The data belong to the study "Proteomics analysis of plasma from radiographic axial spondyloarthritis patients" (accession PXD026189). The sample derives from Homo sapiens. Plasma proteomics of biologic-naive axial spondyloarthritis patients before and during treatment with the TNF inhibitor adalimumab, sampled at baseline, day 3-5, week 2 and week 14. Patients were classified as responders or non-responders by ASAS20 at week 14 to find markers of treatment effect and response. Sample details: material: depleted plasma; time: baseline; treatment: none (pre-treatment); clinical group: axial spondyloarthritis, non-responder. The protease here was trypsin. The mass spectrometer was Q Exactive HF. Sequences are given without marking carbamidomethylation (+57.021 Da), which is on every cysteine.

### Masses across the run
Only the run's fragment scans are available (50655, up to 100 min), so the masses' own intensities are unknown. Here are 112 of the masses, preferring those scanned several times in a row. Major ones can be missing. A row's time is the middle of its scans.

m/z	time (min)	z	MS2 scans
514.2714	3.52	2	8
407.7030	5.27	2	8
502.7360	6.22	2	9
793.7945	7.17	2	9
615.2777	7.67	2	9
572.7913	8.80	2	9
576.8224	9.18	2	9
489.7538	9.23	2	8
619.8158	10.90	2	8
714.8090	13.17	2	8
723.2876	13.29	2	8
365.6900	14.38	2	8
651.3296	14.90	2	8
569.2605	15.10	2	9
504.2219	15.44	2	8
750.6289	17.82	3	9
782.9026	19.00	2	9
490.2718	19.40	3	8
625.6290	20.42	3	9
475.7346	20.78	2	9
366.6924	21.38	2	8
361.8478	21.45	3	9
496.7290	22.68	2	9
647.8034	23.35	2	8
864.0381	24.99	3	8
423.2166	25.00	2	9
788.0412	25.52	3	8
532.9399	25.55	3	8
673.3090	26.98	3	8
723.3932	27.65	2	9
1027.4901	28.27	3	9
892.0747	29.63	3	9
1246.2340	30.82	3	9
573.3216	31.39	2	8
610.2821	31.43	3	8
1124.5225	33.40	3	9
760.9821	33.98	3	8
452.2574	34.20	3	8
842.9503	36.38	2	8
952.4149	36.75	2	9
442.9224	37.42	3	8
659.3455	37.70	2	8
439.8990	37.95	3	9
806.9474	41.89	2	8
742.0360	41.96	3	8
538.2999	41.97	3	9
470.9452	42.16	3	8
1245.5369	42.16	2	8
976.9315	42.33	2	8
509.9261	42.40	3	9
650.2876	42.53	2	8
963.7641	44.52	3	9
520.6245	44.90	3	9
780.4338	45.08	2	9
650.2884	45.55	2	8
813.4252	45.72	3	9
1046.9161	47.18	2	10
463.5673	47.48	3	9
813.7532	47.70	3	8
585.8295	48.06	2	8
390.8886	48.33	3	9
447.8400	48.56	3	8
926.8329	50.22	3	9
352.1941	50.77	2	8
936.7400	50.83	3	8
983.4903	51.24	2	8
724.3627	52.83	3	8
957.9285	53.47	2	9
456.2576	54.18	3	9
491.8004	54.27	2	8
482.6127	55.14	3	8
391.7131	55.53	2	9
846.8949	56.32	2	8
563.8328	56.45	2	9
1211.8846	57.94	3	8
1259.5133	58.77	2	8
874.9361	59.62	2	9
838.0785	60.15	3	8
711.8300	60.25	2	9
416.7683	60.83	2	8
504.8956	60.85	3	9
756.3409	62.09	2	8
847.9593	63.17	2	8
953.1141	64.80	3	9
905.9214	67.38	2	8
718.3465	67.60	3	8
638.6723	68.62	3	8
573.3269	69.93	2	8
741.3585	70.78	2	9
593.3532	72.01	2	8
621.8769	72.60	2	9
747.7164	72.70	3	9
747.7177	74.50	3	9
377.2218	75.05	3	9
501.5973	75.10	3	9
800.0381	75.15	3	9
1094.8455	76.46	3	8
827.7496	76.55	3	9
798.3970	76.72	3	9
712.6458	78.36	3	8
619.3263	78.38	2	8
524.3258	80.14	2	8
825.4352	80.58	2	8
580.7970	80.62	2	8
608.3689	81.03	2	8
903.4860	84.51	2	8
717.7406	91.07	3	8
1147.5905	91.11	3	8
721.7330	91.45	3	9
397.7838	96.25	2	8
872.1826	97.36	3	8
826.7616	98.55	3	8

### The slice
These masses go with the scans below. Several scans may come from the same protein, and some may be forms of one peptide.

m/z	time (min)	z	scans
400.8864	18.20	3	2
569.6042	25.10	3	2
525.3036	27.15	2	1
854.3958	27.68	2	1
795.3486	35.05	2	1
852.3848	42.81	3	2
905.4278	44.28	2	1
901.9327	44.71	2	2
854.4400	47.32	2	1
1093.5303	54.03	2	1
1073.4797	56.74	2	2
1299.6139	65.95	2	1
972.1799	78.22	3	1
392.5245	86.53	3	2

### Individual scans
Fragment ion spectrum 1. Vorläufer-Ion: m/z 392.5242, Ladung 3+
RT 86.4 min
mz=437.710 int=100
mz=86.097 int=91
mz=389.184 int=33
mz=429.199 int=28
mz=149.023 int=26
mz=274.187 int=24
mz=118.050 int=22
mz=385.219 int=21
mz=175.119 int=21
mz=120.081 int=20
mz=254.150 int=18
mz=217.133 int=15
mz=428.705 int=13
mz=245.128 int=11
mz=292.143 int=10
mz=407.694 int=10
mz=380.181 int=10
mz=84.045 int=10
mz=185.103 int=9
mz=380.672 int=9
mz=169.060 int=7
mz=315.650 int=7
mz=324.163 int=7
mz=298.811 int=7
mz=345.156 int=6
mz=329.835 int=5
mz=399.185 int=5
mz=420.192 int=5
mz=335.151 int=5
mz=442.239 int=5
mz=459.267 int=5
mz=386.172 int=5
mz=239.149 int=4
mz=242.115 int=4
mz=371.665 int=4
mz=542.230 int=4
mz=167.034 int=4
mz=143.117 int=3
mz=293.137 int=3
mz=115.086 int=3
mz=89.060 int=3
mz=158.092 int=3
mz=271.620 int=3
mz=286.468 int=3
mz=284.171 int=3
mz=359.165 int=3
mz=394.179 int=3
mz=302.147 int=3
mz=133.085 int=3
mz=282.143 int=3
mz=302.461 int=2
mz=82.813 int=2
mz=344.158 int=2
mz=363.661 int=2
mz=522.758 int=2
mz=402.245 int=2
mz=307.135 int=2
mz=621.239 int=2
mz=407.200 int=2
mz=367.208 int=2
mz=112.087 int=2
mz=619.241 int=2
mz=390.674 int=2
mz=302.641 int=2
What each peak is:
175.119,y1
344.158,y5++
522.758,y8++
245.128,b2
158.092,y1-NH3
335.151,y5-H2O++
217.133,a2
86.097,immonium L/I
112.087,immonium R-NH3
120.081,immonium F
Ranked matches:
1. MLMLDSFYR	20%
2. MPRGDSEQVR at M+1	5%
Source protein: Myotubularin (MTM1, Q13496), if the peptide is right

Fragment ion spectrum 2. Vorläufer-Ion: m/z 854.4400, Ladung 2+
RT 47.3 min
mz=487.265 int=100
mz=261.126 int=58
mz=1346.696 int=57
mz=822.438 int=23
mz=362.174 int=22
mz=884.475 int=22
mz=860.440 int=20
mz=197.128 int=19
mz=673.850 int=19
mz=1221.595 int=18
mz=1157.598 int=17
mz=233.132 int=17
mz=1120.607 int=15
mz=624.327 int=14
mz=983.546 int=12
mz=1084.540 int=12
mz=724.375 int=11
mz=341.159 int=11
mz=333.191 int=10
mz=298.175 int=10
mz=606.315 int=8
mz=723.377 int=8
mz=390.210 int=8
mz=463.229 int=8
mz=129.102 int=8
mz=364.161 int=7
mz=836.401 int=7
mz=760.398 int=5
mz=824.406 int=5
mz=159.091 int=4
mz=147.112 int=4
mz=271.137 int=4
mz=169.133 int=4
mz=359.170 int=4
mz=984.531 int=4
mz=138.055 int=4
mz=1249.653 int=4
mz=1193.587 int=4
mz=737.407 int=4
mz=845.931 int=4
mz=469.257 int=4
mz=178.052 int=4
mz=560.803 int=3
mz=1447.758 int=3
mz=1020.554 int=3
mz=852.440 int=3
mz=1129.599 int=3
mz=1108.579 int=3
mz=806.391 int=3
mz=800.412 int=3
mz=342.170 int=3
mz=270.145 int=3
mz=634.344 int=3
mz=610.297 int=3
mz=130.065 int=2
What each peak is:
147.112,y1
333.191,y2
390.210,y3
487.265,y4
624.327,y5
737.407,y6
884.475,y7
983.546,y8
1120.607,y9
560.803,y9++
1249.653,y10
1346.696,y11
673.850,y11++
1447.758,y12
724.375,y12++
261.126,b2
362.174,b3
824.406,b7
1084.540,b9
1221.595,b10
129.102,y1-H2O
469.257,y4-H2O
197.128,b2-CH4SO
298.175,b3-CH4SO
760.398,b7-CH4SO
806.391,b7-H2O
1020.554,b9-CH4SO
233.132,a2
822.438,parent-CH4SO++
845.931,parent-NH3++
341.159,internal PGW
364.161,internal PEH
463.229,internal PEHV
610.297,internal PEHVF
723.377,internal PEHVFI
159.091,immonium W
Ranked matches:
1. M[+15.9949]LTPEHVFIHPGWK	99%
Source protein: Complement C1s subcomponent (C1S, P09871)

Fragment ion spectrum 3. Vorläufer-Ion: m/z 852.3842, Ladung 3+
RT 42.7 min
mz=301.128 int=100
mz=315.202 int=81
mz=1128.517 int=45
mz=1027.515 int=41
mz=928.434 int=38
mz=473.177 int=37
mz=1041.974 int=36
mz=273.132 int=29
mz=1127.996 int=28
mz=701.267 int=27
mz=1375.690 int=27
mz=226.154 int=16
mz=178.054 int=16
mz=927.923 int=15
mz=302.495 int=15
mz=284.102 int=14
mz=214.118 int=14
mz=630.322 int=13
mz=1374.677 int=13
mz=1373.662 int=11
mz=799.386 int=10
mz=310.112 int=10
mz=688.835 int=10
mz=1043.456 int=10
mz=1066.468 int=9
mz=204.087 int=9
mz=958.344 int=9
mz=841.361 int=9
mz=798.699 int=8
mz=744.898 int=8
What each peak is:
315.202,y3
630.322,y5
1027.515,y9
799.386,y14++
927.923,y16++
1041.974,y18++
1127.996,y20++
301.128,b2
473.177,b4
701.267,b6
958.344,b8
273.132,a2
226.154,internal PK
310.112,internal HGD
Ranked matches:
1. YHGDPMPCPKEDTPNSVWEPAK	90%
Source protein: Complement C1s subcomponent (C1S, P09871)

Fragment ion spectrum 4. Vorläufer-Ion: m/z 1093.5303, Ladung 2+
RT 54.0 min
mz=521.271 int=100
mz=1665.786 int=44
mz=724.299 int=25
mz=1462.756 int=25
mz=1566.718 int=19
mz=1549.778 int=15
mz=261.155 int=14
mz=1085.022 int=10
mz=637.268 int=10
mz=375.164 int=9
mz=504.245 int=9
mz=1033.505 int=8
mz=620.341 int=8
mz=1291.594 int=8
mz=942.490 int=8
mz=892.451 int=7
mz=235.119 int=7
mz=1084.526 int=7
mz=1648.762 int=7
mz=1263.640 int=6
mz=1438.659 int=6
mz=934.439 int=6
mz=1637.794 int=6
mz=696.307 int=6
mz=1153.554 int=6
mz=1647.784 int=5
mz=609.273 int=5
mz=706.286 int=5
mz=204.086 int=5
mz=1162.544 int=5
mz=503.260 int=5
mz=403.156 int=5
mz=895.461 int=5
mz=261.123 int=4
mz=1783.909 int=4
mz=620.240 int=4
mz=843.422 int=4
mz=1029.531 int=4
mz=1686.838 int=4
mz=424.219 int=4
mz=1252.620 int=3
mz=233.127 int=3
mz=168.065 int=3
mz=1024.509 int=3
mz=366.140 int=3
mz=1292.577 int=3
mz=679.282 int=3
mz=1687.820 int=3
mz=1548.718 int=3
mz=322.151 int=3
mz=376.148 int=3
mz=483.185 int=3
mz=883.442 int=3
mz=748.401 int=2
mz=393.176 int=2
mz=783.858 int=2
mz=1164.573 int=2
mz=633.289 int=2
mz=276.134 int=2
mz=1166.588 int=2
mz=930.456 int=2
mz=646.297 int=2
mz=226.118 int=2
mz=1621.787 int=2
What each peak is:
261.155,y2
424.219,y3
521.271,y4
620.341,y5
748.401,y6
895.461,y7
1024.509,y8
1153.554,y9
1252.620,y10
1462.756,y12
1549.778,y13
1686.838,y14
1783.909,y15
892.451,y15++
403.156,b4
637.268,b6
724.299,b7
934.439,b9
1033.505,b10
1162.544,b11
1291.594,b12
646.297,b12++
1438.659,b13
1566.718,b14
783.858,b14++
1665.786,b15
503.260,y4-H2O
504.245,y4-NH3
883.442,y15-H2O++
483.185,b5-NH3
620.240,b6-NH3
706.286,b7-H2O
1548.718,b14-H2O
1647.784,b15-H2O
1648.762,b15-NH3
261.123,a3
375.164,a4
609.273,a6
696.307,a7
1637.794,a15
1084.526,parent-H2O++
1085.022,parent-NH3++
235.119,internal PH
276.134,internal FQ
322.151,internal PHS
Ranked matches:
1. SSNNPHSPIVEEFQVPYNK	99%
Source protein: Complement C1s subcomponent (C1S, P09871)

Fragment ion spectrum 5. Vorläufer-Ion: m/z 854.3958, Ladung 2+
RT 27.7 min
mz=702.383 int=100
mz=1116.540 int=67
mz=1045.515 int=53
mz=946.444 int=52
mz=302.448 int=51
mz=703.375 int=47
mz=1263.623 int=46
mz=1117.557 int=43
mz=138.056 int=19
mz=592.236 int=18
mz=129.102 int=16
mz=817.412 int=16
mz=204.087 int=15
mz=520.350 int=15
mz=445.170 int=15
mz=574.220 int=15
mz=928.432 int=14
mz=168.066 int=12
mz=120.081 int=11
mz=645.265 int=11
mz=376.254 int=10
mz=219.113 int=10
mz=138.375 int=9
What each peak is:
376.254,y3
702.383,y6
817.412,y7
946.444,y8
1045.515,y9
1116.540,y10
1263.623,y11
445.170,b6
592.236,b7
129.102,y1-H2O
928.432,y8-H2O
574.220,b7-H2O
645.265,b8-H2O
219.113,internal AF
120.081,immonium F
Ranked matches:
1. GDSGGAFAVQ[+0.9840]DPNDKTK	90%
Source protein: Complement C1s subcomponent (C1S, P09871)

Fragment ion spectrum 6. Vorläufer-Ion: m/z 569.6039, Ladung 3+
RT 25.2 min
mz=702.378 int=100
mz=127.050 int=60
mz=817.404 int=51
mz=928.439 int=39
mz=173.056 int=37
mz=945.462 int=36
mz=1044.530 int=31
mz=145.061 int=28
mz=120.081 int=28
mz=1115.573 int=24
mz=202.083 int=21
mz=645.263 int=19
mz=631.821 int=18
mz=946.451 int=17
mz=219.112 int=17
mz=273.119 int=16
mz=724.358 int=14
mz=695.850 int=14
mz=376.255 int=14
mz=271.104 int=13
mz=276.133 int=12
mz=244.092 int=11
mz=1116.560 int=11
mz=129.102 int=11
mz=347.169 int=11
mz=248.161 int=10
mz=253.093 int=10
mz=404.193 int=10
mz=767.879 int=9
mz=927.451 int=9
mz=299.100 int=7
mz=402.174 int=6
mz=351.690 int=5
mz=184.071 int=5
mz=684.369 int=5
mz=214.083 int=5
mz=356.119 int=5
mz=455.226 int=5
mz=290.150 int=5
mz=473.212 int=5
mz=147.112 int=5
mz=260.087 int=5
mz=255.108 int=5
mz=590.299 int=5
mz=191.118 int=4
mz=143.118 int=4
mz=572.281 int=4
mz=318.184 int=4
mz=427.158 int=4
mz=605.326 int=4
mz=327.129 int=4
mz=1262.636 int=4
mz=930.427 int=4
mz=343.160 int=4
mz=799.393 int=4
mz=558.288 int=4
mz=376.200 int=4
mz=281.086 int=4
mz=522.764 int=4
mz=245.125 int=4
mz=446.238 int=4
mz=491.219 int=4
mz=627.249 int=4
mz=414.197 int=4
Against scan 5, this peptide measures about 0.99 Da lighter. The peaks in common include that scan's y3, y6 and y7. Moved by the same mass: that scan's y8 to 945.462, y9 to 1044.530, y10 to 1115.573, y11 to 1262.636.
What each peak is:
147.112,y1
248.161,y2
376.255,y3
605.326,y5
702.378,y6
351.690,y6++
817.404,y7
945.462,y8
1044.530,y9
522.764,y9++
1115.573,y10
558.288,y10++
1262.636,y11
631.821,y11++
695.850,y13++
724.358,y14++
767.879,y15++
173.056,b2
260.087,b3
129.102,y1-H2O
684.369,y6-H2O
799.393,y7-H2O
927.451,y8-H2O
928.439,y8-NH3
299.100,b4-H2O
356.119,b5-H2O
427.158,b6-H2O
645.263,b8-H2O
145.061,a2
184.071,internal SGG-H2O
191.118,internal AF-CO
202.083,internal SGG
219.112,internal AF
244.092,internal QD
273.119,internal SGGA
276.133,internal GAF
290.150,internal AFA
318.184,internal FAV
327.129,internal DPN
343.160,internal VQD
347.169,internal GAFA
414.197,internal AVQD
446.238,internal FAVQ
455.226,internal PNDK
120.081,immonium F
Ranked matches:
1. GDSGGAFAVQDPNDKTK	99%
Source protein: Complement C1s subcomponent (C1S, P09871)

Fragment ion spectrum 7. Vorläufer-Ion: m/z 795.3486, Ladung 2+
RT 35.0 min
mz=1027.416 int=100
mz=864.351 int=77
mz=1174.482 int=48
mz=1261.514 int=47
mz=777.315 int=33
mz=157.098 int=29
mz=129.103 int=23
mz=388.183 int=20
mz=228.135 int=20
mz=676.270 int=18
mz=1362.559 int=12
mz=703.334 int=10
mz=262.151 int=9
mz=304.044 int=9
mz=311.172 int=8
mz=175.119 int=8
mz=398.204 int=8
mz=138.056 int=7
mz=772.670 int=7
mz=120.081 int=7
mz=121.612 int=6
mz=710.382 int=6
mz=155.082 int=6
What each peak is:
388.183,y4
676.270,y6
777.315,y7
864.351,y8
1027.416,y9
1174.482,y10
1261.514,y11
1362.559,y12
157.098,b2
228.135,b3
311.172,b4-H2O
398.204,b5-H2O
129.103,a2
120.081,immonium F
Ranked matches:
1. VGATSFYSTCQSN[-17.0265]GK	70%
Source protein: Complement C1s subcomponent (C1S, P09871), if the peptide is right

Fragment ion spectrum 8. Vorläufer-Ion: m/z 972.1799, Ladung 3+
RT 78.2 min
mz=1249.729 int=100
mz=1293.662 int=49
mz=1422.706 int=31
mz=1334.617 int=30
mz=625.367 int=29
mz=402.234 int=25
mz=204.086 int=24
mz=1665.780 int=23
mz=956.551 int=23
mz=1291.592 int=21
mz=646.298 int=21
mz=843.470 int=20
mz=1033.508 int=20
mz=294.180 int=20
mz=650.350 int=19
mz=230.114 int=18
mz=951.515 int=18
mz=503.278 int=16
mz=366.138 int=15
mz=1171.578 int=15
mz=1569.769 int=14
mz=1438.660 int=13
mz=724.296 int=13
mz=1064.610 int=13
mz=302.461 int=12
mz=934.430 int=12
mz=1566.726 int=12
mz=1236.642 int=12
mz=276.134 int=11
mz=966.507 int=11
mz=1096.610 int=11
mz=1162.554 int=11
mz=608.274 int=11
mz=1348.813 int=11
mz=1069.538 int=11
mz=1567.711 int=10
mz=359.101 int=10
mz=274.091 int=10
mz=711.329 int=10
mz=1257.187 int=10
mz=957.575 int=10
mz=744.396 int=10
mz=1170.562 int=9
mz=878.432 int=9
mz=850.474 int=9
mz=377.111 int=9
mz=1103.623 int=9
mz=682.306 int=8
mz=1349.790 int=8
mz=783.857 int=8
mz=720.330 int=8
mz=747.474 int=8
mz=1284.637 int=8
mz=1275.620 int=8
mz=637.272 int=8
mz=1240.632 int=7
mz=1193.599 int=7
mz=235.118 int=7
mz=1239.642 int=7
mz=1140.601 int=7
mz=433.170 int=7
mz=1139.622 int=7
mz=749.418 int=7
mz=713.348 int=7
Compared with scan 4, the neutral mass is about 728.47 Da heavier. Recurring here: scan 4's b10, b11, b12, b12++, b13, b14, b14++ and b15. Shifted by that mass: scan 4's y4 to 1249.729 (y10 here), y5 to 1348.813 (y11 here).
What each peak is:
294.180,y2
747.474,y6
1249.729,y10
625.367,y10++
1348.813,y11
1139.622,y19++
637.272,b6
724.296,b7
934.430,b9
1033.508,b10
1162.554,b11
1291.592,b12
646.298,b12++
1438.660,b13
1566.726,b14
783.857,b14++
1665.780,b15
711.329,b13-NH3++
966.507,parent-NH3+++
Ranked matches:
1. SSNNPHSPIVEEFQVPYNKLQVIFK	90%
Source protein: Complement C1s subcomponent (C1S, P09871)

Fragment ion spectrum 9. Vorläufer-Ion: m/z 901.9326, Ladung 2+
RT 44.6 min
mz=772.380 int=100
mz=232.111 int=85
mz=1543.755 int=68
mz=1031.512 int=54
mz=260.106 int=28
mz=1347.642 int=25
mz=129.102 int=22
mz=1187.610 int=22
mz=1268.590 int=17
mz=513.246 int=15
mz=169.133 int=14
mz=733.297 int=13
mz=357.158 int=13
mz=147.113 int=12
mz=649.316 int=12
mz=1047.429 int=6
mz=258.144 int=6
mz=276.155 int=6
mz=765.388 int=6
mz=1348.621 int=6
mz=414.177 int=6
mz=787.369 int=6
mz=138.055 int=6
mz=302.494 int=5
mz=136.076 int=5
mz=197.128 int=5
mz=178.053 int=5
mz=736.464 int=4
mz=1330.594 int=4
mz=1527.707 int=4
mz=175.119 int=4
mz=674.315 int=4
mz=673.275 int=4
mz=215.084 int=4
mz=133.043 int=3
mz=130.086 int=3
What each peak is:
147.113,y1
276.155,y2
649.316,y5
1031.512,y8
1187.610,y10
1347.642,y11
674.315,y11++
1543.755,y13
772.380,y13++
260.106,b2
357.158,b3
673.275,b6
513.246,b9++
1527.707,b13
129.102,y1-H2O
130.086,y1-NH3
258.144,y2-H2O
1330.594,y11-NH3
133.043,a1
232.111,a2
169.133,internal VP-CO
197.128,internal VP
414.177,internal PVCG
Ranked matches:
1. CVPVCGVPREPFEEK	99%
Source protein: Complement C1s subcomponent (C1S, P09871)

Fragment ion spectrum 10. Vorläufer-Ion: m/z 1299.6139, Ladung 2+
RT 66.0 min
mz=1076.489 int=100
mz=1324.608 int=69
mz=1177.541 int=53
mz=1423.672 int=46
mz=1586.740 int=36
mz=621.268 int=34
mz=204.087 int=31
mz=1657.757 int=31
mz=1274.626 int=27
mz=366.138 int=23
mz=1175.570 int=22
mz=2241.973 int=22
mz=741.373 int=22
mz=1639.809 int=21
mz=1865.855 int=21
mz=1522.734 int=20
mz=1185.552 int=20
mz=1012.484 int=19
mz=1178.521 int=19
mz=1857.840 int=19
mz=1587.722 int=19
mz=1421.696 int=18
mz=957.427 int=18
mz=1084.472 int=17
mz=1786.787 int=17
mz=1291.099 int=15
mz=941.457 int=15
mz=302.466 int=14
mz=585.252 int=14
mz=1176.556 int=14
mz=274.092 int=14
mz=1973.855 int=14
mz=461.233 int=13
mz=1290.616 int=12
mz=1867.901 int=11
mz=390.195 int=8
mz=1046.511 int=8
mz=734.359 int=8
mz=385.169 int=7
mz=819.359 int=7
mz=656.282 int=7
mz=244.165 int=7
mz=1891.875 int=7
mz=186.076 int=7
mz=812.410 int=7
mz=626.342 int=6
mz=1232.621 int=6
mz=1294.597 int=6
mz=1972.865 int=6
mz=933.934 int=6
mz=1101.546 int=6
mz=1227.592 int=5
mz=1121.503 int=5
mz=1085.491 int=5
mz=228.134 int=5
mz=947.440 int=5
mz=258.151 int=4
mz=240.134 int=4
What each peak is:
390.195,y4
461.233,y5
621.268,y6
734.359,y7
1076.489,y10
1177.541,y11
1324.608,y12
1423.672,y13
1586.740,y14
1657.757,y15
1786.787,y16
1857.840,y17
1972.865,y18
2241.973,y21
1121.503,y21++
1185.552,y22++
626.342,b6
741.373,b7
812.410,b8
941.457,b9
1012.484,b10
1175.570,b11
1274.626,b12
1421.696,b13
1522.734,b14
1176.556,y22-H2O++
1290.616,parent-H2O++
1291.099,parent-NH3++
385.169,internal PTAD
585.252,internal PTADAE
1973.855,y18 13C
Ranked matches:
1. VEKPTADAEAYVFTPNMICAGGEK	99%
Source protein: Complement C1s subcomponent (C1S, P09871)

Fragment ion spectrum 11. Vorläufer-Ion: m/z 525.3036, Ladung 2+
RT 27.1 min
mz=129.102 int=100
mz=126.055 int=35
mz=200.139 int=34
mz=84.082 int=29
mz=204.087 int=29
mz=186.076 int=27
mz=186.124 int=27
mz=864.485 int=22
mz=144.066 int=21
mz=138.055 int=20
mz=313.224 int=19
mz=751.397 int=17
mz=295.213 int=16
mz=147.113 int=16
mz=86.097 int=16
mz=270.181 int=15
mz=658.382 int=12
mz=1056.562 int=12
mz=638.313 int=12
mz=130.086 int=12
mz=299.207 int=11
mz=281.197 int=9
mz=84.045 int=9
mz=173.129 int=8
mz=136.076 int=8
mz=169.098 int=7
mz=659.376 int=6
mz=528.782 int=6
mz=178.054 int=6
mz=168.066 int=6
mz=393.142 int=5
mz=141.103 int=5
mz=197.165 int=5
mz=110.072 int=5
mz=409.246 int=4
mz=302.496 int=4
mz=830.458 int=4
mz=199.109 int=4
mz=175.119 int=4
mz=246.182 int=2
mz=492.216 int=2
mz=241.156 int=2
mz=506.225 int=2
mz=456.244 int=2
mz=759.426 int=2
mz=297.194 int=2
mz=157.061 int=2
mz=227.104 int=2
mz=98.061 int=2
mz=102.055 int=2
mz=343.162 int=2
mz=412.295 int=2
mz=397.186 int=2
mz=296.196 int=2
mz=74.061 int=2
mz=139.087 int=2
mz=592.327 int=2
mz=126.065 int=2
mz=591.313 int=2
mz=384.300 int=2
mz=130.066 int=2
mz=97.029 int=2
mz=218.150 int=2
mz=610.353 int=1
What each peak is:
147.113,y1
638.313,y5
751.397,y6
864.485,y7
186.124,b2
299.207,b3
412.295,b4
129.102,y1-H2O
130.086,y1-NH3
169.098,b2-NH3
281.197,b3-H2O
241.156,b5-H2O++
610.353,b6-H2O
492.216,internal SEM[+15.9949]K
84.045,immonium E-H2O
84.082,immonium K-NH3
86.097,immonium L/I
102.055,immonium E
Ranked matches:
1. KGLLSEM[+15.9949]KK	95%
Source protein: Solute carrier family 35 member G2 (SLC35G2, Q8TBE7)

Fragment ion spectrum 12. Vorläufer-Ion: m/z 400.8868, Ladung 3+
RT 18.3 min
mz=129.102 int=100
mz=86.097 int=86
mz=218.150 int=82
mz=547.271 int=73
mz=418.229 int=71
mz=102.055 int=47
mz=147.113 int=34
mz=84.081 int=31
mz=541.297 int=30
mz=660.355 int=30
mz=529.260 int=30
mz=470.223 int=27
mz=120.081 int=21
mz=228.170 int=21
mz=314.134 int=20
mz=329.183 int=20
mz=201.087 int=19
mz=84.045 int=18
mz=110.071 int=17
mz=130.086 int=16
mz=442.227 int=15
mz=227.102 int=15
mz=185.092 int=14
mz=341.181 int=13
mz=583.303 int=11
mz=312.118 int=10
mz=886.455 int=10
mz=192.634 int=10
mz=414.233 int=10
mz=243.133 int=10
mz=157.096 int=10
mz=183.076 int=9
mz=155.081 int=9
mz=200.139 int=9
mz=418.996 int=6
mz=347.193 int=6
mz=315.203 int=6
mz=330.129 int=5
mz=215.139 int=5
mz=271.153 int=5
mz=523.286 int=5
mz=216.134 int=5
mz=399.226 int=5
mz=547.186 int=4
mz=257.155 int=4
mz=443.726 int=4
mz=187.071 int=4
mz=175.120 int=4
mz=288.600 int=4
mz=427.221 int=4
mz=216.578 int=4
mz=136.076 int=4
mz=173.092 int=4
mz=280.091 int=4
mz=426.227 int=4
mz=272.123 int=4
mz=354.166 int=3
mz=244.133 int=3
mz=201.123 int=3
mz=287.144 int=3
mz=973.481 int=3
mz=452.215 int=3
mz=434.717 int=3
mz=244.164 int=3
What each peak is:
147.113,y1
218.150,y2
347.193,y3
418.229,y4
547.271,y5
660.355,y6
886.455,y8
443.726,y8++
973.481,y9
228.170,b2
315.203,b3
541.297,b5
271.153,b5++
129.102,y1-H2O
130.086,y1-NH3
200.139,y2-H2O
201.123,y2-NH3
329.183,y3-H2O
529.260,y5-H2O
523.286,b5-H2O
157.096,internal SP-CO
173.092,internal Q[+0.9840]A-CO
185.092,internal SP
201.087,internal Q[+0.9840]A
215.139,internal EL-CO
216.134,internal KS
227.102,internal PE
243.133,internal EL
272.123,internal AEA
312.118,internal Q[+0.9840]AE-H2O
314.134,internal SPE
330.129,internal Q[+0.9840]AE
427.221,internal SPEL
442.227,internal KSPE
84.045,immonium E-H2O
84.081,immonium K-NH3
86.097,immonium L/I
102.055,immonium E
Ranked matches:
1. VKSPELQ[+0.9840]AEAK	99%
Source protein: Apolipoprotein A-II (APOA2, P02652)

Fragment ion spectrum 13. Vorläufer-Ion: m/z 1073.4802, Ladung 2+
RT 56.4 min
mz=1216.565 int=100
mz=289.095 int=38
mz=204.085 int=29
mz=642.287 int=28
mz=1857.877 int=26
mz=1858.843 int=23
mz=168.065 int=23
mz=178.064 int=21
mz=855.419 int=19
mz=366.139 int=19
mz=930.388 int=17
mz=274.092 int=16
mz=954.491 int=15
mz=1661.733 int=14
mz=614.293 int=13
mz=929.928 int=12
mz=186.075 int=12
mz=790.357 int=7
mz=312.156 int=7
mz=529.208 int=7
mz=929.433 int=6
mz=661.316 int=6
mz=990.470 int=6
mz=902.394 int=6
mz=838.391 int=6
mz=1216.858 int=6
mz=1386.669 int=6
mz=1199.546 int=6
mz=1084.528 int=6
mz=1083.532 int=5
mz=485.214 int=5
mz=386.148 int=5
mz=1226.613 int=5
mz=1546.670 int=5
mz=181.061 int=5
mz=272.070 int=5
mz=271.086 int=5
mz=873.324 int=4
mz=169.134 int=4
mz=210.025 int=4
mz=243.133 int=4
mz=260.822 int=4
What each peak is:
661.316,y6
790.357,y7
990.470,y9
1216.565,y11
1386.669,y13
1661.733,y15
1857.877,y17
929.433,y17++
289.095,b2
386.148,b3
485.214,b4
930.388,b8
1199.546,y11-NH3
271.086,b2-H2O
272.070,b2-NH3
243.133,internal IE
312.156,internal PVD
529.208,internal PVDCG
642.287,internal PVDCGI
929.928,y17++ 13C
Ranked matches:
1. CQPVDCGIPESIENGKVED	90%
Source protein: Complement C1s subcomponent (C1S, P09871)

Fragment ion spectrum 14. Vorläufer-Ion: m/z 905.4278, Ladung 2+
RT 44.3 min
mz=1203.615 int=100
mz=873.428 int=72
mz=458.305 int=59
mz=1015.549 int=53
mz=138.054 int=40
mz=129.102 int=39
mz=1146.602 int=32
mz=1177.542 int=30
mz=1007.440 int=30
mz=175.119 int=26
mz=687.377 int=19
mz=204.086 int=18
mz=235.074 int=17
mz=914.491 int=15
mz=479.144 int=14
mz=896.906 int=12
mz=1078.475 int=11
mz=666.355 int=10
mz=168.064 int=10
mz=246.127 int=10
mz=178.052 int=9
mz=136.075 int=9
What each peak is:
175.119,y1
458.305,y4
687.377,y6
914.491,y8
1015.549,y9
1146.602,y10
1203.615,y11
666.355,y12++
235.074,b2
479.144,b4
873.428,parent-CH4SO++
896.906,parent-NH3++
Ranked matches:
1. SM[+15.9949]EDKGMTNINDGLLR	99%
Source protein: Inter-alpha-trypsin inhibitor heavy chain H3 (ITIH3, Q06033)

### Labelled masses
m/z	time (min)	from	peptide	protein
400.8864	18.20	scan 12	VKSPELQ[+0.9840]AEAK	APOA2
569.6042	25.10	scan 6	GDSGGAFAVQDPNDKTK	C1S
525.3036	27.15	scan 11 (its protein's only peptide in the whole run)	KGLLSEM[+15.9949]KK	SLC35G2 (rests on one peptide)
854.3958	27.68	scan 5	GDSGGAFAVQ[+0.9840]DPNDKTK	C1S
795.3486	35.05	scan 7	VGATSFYSTCQSN[-17.0265]GK (uncertain)	C1S, if the peptide is right
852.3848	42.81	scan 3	YHGDPMPCPKEDTPNSVWEPAK	C1S
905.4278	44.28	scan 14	SM[+15.9949]EDKGMTNINDGLLR	ITIH3
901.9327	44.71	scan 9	CVPVCGVPREPFEEK	C1S
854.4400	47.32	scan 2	M[+15.9949]LTPEHVFIHPGWK	C1S
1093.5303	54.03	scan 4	SSNNPHSPIVEEFQVPYNK	C1S
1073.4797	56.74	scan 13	CQPVDCGIPESIENGKVED	C1S
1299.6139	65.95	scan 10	VEKPTADAEAYVFTPNMICAGGEK	C1S
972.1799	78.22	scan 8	SSNNPHSPIVEEFQVPYNKLQVIFK	C1S
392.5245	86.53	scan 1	MLMLDSFYR (only a guess)	MTM1, if the peptide is right

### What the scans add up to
- Scans 2, 3, 4, 5, 6, 8, 9, 10 and 13: 8 peptides of Complement C1s subcomponent (C1S, P09871). These scans cover residues 87-111, 287-308, 354-372, 421-435, 502-515, 600-623 and 630-646 of its 688 residues. Scan 7 may belong here too.